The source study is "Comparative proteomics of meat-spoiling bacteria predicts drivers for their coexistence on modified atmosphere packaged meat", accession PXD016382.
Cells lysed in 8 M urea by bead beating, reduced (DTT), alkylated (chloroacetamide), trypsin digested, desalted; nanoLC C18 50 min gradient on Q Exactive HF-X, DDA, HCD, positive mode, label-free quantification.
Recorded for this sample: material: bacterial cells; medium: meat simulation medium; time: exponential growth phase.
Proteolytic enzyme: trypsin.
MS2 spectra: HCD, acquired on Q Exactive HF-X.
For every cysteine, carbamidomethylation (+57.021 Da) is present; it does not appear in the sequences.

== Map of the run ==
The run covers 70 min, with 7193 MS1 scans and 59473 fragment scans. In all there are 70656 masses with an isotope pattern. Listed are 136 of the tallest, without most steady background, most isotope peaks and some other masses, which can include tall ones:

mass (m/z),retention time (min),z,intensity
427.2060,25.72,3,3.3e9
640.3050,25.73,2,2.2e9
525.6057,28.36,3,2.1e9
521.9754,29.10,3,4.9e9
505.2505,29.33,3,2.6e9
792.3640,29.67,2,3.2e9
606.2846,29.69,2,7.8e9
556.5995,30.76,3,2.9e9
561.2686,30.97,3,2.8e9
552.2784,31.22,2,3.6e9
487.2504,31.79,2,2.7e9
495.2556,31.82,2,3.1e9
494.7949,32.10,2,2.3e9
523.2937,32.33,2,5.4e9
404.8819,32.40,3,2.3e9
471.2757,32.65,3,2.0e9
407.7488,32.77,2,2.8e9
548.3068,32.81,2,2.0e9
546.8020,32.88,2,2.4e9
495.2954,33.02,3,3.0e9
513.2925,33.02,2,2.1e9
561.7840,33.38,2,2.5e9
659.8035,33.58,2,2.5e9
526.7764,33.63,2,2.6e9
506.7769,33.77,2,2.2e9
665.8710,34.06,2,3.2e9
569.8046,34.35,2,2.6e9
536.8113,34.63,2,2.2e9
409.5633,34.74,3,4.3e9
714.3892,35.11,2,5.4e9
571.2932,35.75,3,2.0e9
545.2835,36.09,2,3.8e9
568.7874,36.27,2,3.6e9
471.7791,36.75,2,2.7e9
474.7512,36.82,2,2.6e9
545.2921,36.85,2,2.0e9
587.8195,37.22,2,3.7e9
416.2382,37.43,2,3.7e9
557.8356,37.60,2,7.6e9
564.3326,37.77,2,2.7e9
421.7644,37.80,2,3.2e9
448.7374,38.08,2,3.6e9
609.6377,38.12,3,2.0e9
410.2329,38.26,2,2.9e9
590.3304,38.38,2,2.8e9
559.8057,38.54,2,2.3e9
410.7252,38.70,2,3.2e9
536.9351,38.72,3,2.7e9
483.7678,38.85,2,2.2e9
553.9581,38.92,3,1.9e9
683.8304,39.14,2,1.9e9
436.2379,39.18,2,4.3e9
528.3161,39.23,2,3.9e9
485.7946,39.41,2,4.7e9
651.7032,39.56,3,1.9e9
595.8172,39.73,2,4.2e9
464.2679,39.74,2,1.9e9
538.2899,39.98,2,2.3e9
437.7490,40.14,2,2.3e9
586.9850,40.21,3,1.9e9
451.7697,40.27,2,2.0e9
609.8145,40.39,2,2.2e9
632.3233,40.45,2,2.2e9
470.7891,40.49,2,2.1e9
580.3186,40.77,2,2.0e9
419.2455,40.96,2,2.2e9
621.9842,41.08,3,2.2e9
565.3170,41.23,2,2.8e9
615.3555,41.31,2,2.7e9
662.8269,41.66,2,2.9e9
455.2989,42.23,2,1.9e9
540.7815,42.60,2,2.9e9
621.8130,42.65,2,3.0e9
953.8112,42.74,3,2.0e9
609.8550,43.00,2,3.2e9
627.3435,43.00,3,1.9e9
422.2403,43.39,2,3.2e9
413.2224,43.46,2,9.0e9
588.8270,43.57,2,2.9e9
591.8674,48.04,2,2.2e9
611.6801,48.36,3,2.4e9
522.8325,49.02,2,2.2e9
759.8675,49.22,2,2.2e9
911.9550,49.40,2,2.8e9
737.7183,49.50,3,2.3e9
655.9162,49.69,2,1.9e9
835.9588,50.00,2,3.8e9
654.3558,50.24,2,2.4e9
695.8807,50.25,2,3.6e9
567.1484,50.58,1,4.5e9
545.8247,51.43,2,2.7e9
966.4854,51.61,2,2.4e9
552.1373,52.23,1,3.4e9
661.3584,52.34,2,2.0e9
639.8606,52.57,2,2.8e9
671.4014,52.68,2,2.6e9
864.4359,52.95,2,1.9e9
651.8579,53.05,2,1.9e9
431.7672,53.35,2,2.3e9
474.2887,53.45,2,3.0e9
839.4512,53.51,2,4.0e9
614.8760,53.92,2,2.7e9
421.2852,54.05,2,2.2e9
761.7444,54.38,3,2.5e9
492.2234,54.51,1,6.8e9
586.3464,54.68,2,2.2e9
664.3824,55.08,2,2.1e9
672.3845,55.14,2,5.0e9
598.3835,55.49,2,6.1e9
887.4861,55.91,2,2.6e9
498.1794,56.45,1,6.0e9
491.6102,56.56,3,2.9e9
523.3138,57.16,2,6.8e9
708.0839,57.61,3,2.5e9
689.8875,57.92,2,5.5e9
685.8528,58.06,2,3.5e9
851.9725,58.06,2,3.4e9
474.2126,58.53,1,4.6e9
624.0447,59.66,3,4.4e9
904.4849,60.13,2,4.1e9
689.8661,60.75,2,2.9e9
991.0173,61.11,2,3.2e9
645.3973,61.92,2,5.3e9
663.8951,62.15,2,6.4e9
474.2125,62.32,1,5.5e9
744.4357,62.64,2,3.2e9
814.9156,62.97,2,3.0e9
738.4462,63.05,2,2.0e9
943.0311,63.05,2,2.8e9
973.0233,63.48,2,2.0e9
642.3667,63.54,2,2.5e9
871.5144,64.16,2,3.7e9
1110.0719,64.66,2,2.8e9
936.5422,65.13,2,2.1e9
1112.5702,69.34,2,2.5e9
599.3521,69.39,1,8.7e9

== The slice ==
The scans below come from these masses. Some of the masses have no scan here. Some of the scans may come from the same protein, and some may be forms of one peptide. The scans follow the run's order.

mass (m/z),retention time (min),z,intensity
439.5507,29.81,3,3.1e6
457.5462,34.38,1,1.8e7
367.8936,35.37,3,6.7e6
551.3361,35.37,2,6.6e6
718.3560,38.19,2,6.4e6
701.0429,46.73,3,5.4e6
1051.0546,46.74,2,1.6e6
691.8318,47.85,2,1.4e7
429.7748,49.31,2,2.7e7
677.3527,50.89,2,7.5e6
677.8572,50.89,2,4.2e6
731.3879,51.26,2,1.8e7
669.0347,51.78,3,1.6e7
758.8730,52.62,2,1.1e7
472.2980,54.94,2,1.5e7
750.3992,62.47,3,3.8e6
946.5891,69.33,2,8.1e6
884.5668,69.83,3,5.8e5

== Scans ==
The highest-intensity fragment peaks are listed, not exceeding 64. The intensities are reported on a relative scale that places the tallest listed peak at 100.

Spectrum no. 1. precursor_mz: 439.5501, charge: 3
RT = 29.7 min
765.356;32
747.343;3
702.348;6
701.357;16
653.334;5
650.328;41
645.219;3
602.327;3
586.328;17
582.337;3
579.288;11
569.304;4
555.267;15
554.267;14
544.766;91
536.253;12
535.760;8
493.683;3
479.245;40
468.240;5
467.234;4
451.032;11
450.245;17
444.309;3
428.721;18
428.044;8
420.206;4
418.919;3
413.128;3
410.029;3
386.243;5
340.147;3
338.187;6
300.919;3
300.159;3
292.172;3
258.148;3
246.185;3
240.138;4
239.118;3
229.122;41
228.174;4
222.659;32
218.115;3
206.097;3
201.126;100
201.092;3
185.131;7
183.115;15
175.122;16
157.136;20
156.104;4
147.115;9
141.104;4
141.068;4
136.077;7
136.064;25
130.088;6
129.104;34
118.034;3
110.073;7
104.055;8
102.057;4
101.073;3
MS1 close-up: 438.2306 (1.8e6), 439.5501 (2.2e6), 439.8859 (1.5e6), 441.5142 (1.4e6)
Peak assignments:
104.055  immonium M
110.073  immonium H
175.122  y1
201.126  a2
222.659  y3++
229.122  b2
239.118  int(TH)
413.128  int(HCD)
420.206  y6-NH3++
428.721  y6++
444.309  y3
479.245  y7++
535.760  y8-H2O++
536.253  y8-NH3++
544.766  y8++
701.357  y5-H2O
702.348  y5-NH3
Call: DIMTHCDIRR (98%)
Further peaks fit a co-eluting peptide: LDAEGM[Oxidation]VK (2+), giving y1 147.115, y2 246.185, b3 300.159, y4 450.245, y5 579.288, y6 650.328, y7 765.356

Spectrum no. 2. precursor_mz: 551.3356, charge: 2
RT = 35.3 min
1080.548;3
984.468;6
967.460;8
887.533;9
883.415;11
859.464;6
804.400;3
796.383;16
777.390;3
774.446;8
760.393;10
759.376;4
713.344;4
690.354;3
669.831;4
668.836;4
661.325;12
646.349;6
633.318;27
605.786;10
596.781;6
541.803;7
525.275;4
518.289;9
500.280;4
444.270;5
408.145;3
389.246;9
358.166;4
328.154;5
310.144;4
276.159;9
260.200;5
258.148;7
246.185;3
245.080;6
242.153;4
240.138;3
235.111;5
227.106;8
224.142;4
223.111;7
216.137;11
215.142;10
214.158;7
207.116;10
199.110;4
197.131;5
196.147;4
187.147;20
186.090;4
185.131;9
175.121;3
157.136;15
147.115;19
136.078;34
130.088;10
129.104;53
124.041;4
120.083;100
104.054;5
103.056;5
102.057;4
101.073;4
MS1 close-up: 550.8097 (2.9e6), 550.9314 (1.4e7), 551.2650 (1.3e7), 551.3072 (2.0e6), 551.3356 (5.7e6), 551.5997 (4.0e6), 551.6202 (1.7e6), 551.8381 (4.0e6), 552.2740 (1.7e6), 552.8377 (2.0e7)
Peak assignments:
102.057  immonium E
129.104  y1-H2O
130.088  y1-NH3
147.115  y1
187.147  a2
197.131  b2-H2O
215.142  b2
260.200  y2
389.246  y3
444.270  y8++
646.349  y6
774.446  y7
887.533  y8
Call: TIIKDAAELK (99%)
Further peaks fit a co-eluting peptide: AIMAGQIYNEKEER (3+), giving y1 175.121, b2 185.131, y5 690.354, y6 804.400, y7 967.460, y8 1080.548

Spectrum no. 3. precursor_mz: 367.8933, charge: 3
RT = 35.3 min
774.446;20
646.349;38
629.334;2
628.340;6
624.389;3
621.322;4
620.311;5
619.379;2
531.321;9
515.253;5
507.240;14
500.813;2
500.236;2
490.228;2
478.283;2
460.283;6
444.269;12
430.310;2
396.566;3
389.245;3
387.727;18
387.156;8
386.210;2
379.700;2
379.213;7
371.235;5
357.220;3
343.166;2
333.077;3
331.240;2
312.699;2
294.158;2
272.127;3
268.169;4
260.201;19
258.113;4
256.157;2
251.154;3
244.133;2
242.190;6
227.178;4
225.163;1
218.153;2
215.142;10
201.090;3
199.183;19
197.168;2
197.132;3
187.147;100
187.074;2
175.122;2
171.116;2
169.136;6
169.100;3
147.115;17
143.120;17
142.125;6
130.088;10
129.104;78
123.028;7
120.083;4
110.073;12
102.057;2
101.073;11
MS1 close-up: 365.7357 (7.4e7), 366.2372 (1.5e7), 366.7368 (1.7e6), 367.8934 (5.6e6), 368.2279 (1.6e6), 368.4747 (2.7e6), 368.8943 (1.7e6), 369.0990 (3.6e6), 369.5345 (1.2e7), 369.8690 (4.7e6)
The same neutral mass as scan 2, at another charge and at about the same time. Shared peaks include that scan's b2, y1, y2, y3, y6, y7 and y8++.
Peak assignments:
102.057  immonium E
129.104  y1-H2O
130.088  y1-NH3
147.115  y1
187.074  int(DA)
187.147  a2
197.132  b2-H2O
199.183  int(II-CO)
201.090  int(AE)
215.142  b2
227.178  int(II)
242.190  y2-H2O
244.133  int(KD)
258.113  int(DAA)
260.201  y2
272.127  int(AAE)
357.220  b7++
371.235  y3-H2O
379.213  y7-NH3++
386.210  int(KDAA)
387.156  int(DAAE)
387.727  y7++
389.245  y3
444.269  y8++
460.283  y4
478.283  b9++
500.813  y9++
531.321  y5
628.340  y6-H2O
646.349  y6
774.446  y7
Call: TIIKDAAELK (99%)

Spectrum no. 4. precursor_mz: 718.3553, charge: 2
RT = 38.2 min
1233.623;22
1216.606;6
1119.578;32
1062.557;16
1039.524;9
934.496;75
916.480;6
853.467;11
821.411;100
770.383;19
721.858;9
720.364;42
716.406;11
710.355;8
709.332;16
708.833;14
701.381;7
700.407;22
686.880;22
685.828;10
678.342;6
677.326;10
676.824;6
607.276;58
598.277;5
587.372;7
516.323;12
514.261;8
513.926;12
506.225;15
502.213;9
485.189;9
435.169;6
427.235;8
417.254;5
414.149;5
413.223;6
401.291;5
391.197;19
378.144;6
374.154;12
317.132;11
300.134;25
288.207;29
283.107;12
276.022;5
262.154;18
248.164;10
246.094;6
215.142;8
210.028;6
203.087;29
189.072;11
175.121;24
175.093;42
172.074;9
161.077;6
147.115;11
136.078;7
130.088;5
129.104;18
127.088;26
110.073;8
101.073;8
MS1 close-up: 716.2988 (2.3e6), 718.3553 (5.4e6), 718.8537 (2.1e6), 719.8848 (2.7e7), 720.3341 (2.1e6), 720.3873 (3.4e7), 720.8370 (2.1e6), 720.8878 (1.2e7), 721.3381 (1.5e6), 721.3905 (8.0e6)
Peak assignments:
101.073  immonium Q
172.074  int(NG)
175.093  a2
175.121  y1
203.087  b2
215.142  int(LT)
246.094  int(MN)
262.154  y2
300.134  int(NGQ)
317.132  b3
374.154  b4
391.197  y3
413.223  int(NGQL)
485.189  b5-NH3
502.213  b5
506.225  y4
598.277  b6-NH3
607.276  y5
720.364  y6
821.411  y7
916.480  y8-H2O
934.496  y8
1062.557  y9
1119.578  y10
1216.606  y11-NH3
1233.623  y11
Call: AMNGQLTITDESR (99%)

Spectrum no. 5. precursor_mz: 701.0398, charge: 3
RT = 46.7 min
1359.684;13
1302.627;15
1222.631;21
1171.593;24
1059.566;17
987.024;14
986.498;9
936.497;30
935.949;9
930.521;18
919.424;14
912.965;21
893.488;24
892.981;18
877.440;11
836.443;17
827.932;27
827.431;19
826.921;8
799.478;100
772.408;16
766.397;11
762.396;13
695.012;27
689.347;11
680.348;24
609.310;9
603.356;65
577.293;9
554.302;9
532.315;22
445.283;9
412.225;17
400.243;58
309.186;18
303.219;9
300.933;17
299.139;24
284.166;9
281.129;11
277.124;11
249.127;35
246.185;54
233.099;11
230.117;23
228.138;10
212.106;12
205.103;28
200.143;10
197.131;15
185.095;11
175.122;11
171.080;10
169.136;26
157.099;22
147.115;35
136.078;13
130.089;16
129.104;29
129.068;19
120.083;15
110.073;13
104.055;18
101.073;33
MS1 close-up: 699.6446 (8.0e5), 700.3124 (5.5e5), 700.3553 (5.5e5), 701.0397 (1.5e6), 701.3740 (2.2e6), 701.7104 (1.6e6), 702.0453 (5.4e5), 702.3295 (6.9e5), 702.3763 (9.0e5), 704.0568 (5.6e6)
Peak assignments:
101.073  a2
104.055  immonium M
110.073  immonium H
129.068  b2
129.104  y1-H2O
130.089  y1-NH3
136.078  immonium Y
147.115  y1
169.136  int(PV-CO)
197.131  int(PV)
200.143  int(QV-CO)
212.106  b3-H2O
228.138  int(QV)
230.117  b3
246.185  y2
299.139  b4-H2O
400.243  y8++
412.225  b5-H2O
445.283  y4
532.315  y5
554.302  int(PVASAQ)
577.293  b11-H2O++
603.356  y6
680.348  y12++
772.408  y14++
799.478  y8
827.431  y15-H2O++
827.932  y15-NH3++
836.443  y15++
892.981  y16++
893.488  y16++ isotope
930.521  y9
936.497  y17++
987.024  y18++
1059.566  y10
1171.593  b11
1222.631  y11
1302.627  b12
1359.684  y12
Call: GATSLQAIHYEMPVASAQVK (99%)

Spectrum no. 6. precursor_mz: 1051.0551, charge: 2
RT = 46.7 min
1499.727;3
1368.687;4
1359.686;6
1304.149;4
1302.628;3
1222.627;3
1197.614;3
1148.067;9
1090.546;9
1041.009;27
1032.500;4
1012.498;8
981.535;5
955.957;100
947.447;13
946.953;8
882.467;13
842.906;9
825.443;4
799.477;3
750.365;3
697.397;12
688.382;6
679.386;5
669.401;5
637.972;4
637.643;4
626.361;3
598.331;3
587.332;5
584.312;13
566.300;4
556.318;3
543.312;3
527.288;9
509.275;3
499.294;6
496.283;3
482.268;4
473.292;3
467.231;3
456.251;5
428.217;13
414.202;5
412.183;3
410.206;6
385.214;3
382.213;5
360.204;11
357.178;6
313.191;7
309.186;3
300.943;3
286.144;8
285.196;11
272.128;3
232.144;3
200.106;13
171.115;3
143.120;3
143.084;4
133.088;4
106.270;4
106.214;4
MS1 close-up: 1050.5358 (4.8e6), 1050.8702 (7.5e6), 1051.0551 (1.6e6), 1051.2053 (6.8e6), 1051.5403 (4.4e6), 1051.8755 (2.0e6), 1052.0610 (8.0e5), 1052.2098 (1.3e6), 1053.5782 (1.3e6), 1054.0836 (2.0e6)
Same neutral mass as scan 5, at another charge and at about the same time. Shared peaks include scan 5's b12, y8, y11 and y12.
Peak assignments:
799.477  y8
1222.627  y11
1302.628  b12
1359.686  y12
Call: GATSLQAIHYEMPVASAQVK (60%) / VNVDGKEYKGGTLSSNGTFK (5%) / something else (35%)
More than one peptide fits the precursor and some of the fragments.

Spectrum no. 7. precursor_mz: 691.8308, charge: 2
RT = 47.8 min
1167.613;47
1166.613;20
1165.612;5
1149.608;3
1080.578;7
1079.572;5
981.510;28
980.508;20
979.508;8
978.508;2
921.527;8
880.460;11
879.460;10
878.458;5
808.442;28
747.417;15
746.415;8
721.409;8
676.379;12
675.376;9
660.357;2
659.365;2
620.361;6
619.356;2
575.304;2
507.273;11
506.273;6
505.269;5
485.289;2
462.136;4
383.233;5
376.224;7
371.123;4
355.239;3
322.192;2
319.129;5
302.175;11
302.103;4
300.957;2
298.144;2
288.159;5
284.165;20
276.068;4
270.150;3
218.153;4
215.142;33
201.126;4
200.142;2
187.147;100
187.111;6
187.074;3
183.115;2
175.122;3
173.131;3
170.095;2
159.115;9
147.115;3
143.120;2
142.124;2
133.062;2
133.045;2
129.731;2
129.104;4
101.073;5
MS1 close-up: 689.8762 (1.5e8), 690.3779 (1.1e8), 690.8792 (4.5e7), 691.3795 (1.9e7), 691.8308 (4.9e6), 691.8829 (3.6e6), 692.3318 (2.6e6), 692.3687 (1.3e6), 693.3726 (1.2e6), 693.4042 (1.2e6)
Peak assignments:
133.045  immonium C(cam)
175.122  y1
187.074  b2
302.103  b3
322.192  y2
462.136  b4
507.273  y4
620.361  y5
721.409  y6
808.442  y7
921.527  y8
Call: ADDCLSTINAFR (90%)

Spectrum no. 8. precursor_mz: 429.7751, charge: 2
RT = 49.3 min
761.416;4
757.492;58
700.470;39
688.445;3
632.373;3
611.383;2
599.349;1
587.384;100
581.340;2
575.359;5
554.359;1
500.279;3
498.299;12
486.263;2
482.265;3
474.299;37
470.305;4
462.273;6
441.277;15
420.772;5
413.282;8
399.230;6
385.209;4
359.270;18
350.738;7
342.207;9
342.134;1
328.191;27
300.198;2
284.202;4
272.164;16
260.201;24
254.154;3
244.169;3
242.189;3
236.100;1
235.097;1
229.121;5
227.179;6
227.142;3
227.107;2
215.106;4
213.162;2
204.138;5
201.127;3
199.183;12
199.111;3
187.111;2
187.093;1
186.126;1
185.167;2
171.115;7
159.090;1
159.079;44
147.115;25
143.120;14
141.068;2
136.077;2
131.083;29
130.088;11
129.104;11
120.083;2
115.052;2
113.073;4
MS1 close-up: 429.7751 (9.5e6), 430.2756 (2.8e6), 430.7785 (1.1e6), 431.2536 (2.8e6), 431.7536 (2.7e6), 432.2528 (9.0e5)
Peak assignments:
129.104  y1-H2O
130.088  y1-NH3
131.083  a2
141.068  b2-H2O
143.120  int(GI-CO)
147.115  y1
159.079  b2
171.115  int(GI)
185.167  int(VI-CO)
187.111  int(DV-CO)
199.183  int(II-CO)
201.127  int(ID-CO)
213.162  int(VI)
215.106  int(DV)
227.179  int(II)
229.121  int(ID)
242.189  y2-H2O
244.169  a3
254.154  b3-H2O
260.201  y2
272.164  b3
284.202  int(GII)
328.191  int(IDV)
342.207  int(IID)
350.738  y6++
359.270  y3
399.230  int(GIID)
420.772  p-H2O++
441.277  int(IIDV)
474.299  y4
482.265  b5-H2O
500.279  b5
581.340  b6-H2O
587.384  y5
599.349  b6
700.470  y6
757.492  y7
Call: TGIIDVIK (99%)

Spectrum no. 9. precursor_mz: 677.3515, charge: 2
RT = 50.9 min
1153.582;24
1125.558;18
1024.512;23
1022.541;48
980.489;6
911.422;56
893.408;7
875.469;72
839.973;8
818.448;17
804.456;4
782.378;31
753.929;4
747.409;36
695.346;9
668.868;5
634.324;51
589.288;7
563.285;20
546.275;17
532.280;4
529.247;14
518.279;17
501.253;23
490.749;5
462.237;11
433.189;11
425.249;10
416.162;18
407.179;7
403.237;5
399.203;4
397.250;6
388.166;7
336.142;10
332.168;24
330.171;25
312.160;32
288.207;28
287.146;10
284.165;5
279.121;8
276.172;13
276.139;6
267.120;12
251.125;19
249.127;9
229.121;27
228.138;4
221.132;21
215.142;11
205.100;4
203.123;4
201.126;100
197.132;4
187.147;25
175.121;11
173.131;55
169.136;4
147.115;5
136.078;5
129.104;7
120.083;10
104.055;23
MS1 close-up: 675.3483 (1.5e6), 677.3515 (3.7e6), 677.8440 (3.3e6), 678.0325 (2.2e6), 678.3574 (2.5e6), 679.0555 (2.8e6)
Peak assignments:
104.055  immonium M
120.083  immonium F
173.131  a2
175.121  y1
201.126  b2
205.100  int(FG)
251.125  int(MF-CO)
276.139  int(FGA)
276.172  y2
279.121  int(MF)
332.168  b3
336.142  int(MFG)
407.179  int(MFGA)
462.237  y4
563.285  y5
589.288  b6-H2O
634.324  y6
747.409  y7
818.448  y8
875.469  y9
1022.541  y10
1153.582  y11
Call: SIMFGAIATGETR (90%)
Further peaks fit a co-eluting peptide: DLTIESYEDLR (2+), giving b2 229.121, y2 288.207, b3 330.171, y3 403.237, y4 532.280, y5 695.346, y6 782.378, y7 911.422, y8 1024.512, y9 1125.558

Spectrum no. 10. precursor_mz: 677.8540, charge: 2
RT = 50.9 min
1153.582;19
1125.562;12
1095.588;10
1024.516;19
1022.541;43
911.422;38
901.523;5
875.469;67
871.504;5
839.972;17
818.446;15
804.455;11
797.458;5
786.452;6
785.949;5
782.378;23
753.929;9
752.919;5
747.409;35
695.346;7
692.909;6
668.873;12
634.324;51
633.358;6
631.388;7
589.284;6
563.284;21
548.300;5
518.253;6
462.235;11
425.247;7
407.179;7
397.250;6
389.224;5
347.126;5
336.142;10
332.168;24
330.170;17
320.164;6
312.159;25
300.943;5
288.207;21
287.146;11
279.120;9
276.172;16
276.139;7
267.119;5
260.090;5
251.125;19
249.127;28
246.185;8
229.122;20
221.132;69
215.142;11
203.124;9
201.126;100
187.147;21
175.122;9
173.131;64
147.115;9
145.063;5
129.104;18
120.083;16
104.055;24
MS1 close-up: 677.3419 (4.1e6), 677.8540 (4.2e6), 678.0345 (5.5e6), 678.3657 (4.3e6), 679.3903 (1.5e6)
Peak assignments:
104.055  immonium M
120.083  immonium F
173.131  a2
175.122  y1
201.126  b2
251.125  int(MF-CO)
276.139  int(FGA)
276.172  y2
279.120  int(MF)
332.168  b3
336.142  int(MFG)
389.224  int(FGAI)
407.179  int(MFGA)
462.235  y4
518.253  b5-H2O
563.284  y5
589.284  b6-H2O
634.324  y6
747.409  y7
818.446  y8
875.469  y9
1022.541  y10
1153.582  y11
Call: SIMFGAIATGETR as its M+1 isotope (99%)

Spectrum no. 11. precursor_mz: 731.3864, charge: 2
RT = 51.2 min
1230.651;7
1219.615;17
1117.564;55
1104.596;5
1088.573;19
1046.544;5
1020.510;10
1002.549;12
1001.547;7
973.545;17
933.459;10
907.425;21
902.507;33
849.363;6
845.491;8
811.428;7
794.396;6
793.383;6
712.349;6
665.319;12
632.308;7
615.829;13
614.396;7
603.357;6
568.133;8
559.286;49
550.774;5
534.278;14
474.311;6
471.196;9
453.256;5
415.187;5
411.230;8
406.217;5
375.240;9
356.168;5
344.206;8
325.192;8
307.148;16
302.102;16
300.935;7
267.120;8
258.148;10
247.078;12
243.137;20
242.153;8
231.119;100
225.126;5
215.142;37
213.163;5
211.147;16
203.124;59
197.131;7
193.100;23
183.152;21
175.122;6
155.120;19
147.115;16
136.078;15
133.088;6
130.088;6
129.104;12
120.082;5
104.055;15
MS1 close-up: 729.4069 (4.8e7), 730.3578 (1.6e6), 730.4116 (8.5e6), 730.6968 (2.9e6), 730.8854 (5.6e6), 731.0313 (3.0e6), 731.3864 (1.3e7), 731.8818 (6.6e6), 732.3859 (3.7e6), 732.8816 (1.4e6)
Peak assignments:
104.055  immonium M
129.104  y1-H2O
130.088  y1-NH3
147.115  y1
183.152  int(LP-CO)
203.124  a2
211.147  int(LP)
231.119  b2
307.148  y2
325.192  int(PLN)
344.206  b3
406.217  y3
453.256  int(PLNQ)
534.278  y5
550.774  y10-NH3++
559.286  y10++
615.829  y11++
665.319  y6
793.383  y7
907.425  y8
1020.510  y9
1117.564  y10
1230.651  y11
Call: VMLPLNQMGAVCK as its M+1 isotope (99%)

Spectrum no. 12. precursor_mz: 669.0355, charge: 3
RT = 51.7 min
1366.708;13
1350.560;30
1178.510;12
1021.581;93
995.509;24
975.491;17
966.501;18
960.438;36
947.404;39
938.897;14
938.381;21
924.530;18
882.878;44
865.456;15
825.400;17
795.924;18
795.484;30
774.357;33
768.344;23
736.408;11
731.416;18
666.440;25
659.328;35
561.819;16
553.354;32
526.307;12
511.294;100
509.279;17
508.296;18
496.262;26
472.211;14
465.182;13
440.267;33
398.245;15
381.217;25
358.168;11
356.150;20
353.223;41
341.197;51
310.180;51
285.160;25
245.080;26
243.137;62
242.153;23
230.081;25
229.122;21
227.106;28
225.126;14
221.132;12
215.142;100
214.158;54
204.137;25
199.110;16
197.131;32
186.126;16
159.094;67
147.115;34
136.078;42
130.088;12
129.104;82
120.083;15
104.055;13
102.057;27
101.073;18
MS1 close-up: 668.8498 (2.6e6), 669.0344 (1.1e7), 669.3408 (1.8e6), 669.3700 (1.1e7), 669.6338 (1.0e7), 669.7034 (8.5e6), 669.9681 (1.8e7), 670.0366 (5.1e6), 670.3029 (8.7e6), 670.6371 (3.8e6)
Peak assignments:
101.073  a1
102.057  immonium E
129.104  y1-H2O
130.088  y1-NH3
147.115  y1
186.126  y2-H2O
204.137  y2
214.158  a2
225.126  b2-NH3
242.153  b2
285.160  int(GVQ)
341.197  y3
356.150  int(PEE)
358.168  int(IDE)
381.217  b4-NH3
398.245  b4
440.267  y4
508.296  b5-H2O
509.279  b5-NH3
511.294  y9++
526.307  b5
553.354  y5
561.819  y10++
666.440  y6
736.408  b7-H2O
795.484  y7
865.456  b8-H2O
924.530  y8
966.501  b9-H2O
1021.581  y9
1366.708  y12
Call: QLGVQIDETPEEIIVHGK (99%)
Further peaks fit a co-eluting peptide: IENDGKGDSMWDYWYK (3+), giving b2 243.137, y2 310.180, b4 472.211, y3 496.262, y4 659.328, y5 774.357, y6 960.438, y8 1178.510, y10 1350.560

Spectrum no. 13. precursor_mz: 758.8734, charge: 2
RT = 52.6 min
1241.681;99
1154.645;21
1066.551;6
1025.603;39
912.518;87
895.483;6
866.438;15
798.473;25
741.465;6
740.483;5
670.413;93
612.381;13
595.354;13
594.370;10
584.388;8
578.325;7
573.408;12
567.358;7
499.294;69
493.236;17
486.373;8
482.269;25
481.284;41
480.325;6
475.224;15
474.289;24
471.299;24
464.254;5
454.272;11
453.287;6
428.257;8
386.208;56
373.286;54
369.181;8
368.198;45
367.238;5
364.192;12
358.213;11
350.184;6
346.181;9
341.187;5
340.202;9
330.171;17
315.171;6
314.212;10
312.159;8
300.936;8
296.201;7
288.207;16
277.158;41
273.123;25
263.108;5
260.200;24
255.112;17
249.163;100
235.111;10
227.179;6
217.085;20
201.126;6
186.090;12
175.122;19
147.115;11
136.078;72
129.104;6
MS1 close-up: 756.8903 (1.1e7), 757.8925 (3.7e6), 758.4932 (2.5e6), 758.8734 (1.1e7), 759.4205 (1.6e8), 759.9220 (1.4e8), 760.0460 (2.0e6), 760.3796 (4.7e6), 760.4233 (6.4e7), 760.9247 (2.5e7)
Peak assignments:
147.115  y1
201.126  y2-NH3
235.111  a2
263.108  b2
314.212  y3-NH3
866.438  y8
1066.551  y10
Call: DFSTTVFGDESIAK (90%)

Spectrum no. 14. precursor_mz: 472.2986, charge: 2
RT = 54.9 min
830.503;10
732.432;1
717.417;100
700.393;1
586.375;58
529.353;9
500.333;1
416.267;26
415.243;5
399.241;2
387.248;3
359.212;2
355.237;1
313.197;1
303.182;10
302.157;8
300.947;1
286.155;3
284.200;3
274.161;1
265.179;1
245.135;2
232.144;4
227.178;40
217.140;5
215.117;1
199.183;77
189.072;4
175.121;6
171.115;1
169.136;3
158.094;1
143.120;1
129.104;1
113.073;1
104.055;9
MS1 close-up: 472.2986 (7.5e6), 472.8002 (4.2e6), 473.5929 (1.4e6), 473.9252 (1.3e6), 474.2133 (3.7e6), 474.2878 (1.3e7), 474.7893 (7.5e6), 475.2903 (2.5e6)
Peak assignments:
104.055  immonium M
143.120  int(GI-CO)
158.094  y1-NH3
171.115  int(GI)
175.121  y1
189.072  int(MG)
199.183  a2
215.117  y2-NH3
217.140  int(LM-CO)
227.178  b2
232.144  y2
245.135  int(LM)
265.179  y5++
284.200  int(GIL)
286.155  y3-NH3
302.157  int(LMG)
303.182  y3
355.237  int(GILA)
359.212  y7++
387.248  a4
399.241  y4-NH3
415.243  b4
416.267  y4
529.353  y5
586.375  y6
700.393  y7-NH3
717.417  y7
830.503  y8
Call: LLMGILAGR (99%)

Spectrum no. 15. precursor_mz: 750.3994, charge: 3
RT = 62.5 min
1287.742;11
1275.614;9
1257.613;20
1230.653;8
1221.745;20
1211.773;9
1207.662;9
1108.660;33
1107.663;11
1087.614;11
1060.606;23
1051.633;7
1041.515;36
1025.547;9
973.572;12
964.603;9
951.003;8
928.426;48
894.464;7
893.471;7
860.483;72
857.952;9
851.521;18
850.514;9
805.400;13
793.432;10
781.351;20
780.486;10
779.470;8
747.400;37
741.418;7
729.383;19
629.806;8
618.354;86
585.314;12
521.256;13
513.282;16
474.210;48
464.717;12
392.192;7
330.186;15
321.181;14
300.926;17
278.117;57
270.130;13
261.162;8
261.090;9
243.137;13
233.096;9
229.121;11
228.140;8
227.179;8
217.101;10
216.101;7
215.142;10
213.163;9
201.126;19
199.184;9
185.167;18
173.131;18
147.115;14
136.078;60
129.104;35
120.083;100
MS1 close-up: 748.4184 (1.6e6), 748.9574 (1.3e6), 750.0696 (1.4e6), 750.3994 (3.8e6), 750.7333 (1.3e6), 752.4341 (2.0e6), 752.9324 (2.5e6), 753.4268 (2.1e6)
Peak assignments:
120.083  immonium F
129.104  y1-H2O
147.115  y1
173.131  int(SI-CO)
199.184  int(II-CO)
201.126  int(SI)
215.142  int(IE-CO)
227.179  int(II)
243.137  int(IE)
261.162  int(FL)
321.181  y3
464.717  b8++
521.256  b9++
618.354  y6
629.806  b11-NH3++
729.383  y7-H2O
747.400  y7
781.351  b7
860.483  y8
928.426  b8
973.572  y9
1041.515  b9
1060.606  y10
1207.662  y11
1257.613  b11-H2O
1275.614  b11
Call: GIHTENEFLFSIIEPSLSSK as its M+1 isotope (99%)

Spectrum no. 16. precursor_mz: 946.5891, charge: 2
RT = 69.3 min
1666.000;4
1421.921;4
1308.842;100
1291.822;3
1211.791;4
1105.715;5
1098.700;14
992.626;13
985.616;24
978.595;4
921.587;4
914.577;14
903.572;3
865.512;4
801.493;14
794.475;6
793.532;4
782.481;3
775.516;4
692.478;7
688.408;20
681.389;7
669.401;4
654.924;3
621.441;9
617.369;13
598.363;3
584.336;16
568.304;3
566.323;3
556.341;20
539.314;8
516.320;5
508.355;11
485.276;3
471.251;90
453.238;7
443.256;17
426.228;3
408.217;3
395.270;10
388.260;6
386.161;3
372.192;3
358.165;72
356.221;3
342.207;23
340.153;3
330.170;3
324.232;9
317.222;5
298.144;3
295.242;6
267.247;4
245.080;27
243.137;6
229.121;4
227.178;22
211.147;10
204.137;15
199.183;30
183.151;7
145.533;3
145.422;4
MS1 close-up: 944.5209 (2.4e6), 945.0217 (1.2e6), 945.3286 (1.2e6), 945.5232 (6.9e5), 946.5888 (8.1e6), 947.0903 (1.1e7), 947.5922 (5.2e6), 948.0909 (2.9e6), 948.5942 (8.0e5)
Peak assignments:
183.151  int(LP-CO)
199.183  a2
204.137  y2
211.147  int(LP)
227.178  b2
229.121  int(ID)
243.137  int(EL)
245.080  int(DE)
317.222  y3
324.232  int(LPI)
340.153  int(IDE-H2O)
342.207  b3
358.165  int(IDE)
372.192  int(ATQA)
388.260  y4
395.270  int(PIIA)
443.256  a4
453.238  b4-H2O
471.251  b4
508.355  int(PIIAL)
516.320  y5
556.341  a5
566.323  b5-H2O
584.336  b5
617.369  y6
621.441  int(PIIALL)
654.924  y13++
681.389  b6
688.408  y7
794.475  b7
801.493  y8
914.577  y9
978.595  b9
985.616  y10
1098.700  y11
1211.791  y12
1291.822  y13-NH3
1308.842  y13
1421.921  y14
1666.000  y16
Call: LIDELPIIALLATQAIGK (99%)

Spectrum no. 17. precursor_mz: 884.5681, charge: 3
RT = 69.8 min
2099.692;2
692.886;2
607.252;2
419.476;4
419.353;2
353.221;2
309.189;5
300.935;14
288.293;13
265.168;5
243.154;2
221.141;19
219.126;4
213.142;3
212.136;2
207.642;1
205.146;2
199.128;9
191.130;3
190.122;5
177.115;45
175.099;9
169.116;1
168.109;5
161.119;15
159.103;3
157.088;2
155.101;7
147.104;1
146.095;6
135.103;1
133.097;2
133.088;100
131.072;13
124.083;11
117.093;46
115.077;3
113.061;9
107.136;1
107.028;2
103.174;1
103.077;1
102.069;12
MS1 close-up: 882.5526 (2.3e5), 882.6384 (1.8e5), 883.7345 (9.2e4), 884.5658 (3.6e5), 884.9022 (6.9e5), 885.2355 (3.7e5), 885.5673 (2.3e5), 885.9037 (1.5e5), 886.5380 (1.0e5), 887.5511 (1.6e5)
Peak assignments: no assignments
Call: unidentified

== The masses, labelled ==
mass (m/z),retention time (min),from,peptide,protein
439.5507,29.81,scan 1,DIMTHCDIRR,dhaS
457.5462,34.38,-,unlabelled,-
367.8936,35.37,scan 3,TIIKDAAELK,aroA
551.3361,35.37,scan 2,TIIKDAAELK,aroA
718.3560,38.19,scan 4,AMNGQLTITDESR,aroA
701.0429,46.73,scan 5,GATSLQAIHYEMPVASAQVK,aroA
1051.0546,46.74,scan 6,GATSLQAIHYEMPVASAQVK (uncertain),"aroA, if the peptide is right"
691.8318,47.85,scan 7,ADDCLSTINAFR,aroA
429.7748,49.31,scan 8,TGIIDVIK,aroA
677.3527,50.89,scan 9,SIMFGAIATGETR,aroA
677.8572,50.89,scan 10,SIMFGAIATGETR as its M+1 isotope,aroA
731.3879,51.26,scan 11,VMLPLNQMGAVCK as its M+1 isotope,aroA
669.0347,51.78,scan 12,QLGVQIDETPEEIIVHGK,aroA
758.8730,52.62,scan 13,DFSTTVFGDESIAK,aroA
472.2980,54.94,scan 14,LLMGILAGR,aroA
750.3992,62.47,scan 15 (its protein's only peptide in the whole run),GIHTENEFLFSIIEPSLSSK as its M+1 isotope,GNAT family N-acetyltransferase (A0AAW8RB64) (rests on one peptide)
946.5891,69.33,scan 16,LIDELPIIALLATQAIGK,aroA
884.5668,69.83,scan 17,unlabelled,-

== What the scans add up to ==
- Scans 2, 3, 4, 5, 7, 8, 9, 10, 11, 12, 13, 14 and 16: 11 peptides of 3-phosphoshikimate 1-carboxyvinyltransferase (aroA, A0A7Z8CZ86). These scans cover residues 26-38, 45-74, 97-119, 125-137, 151-170, 263-283 and 312-339 of its 428 residues. Scan 6 may belong here too.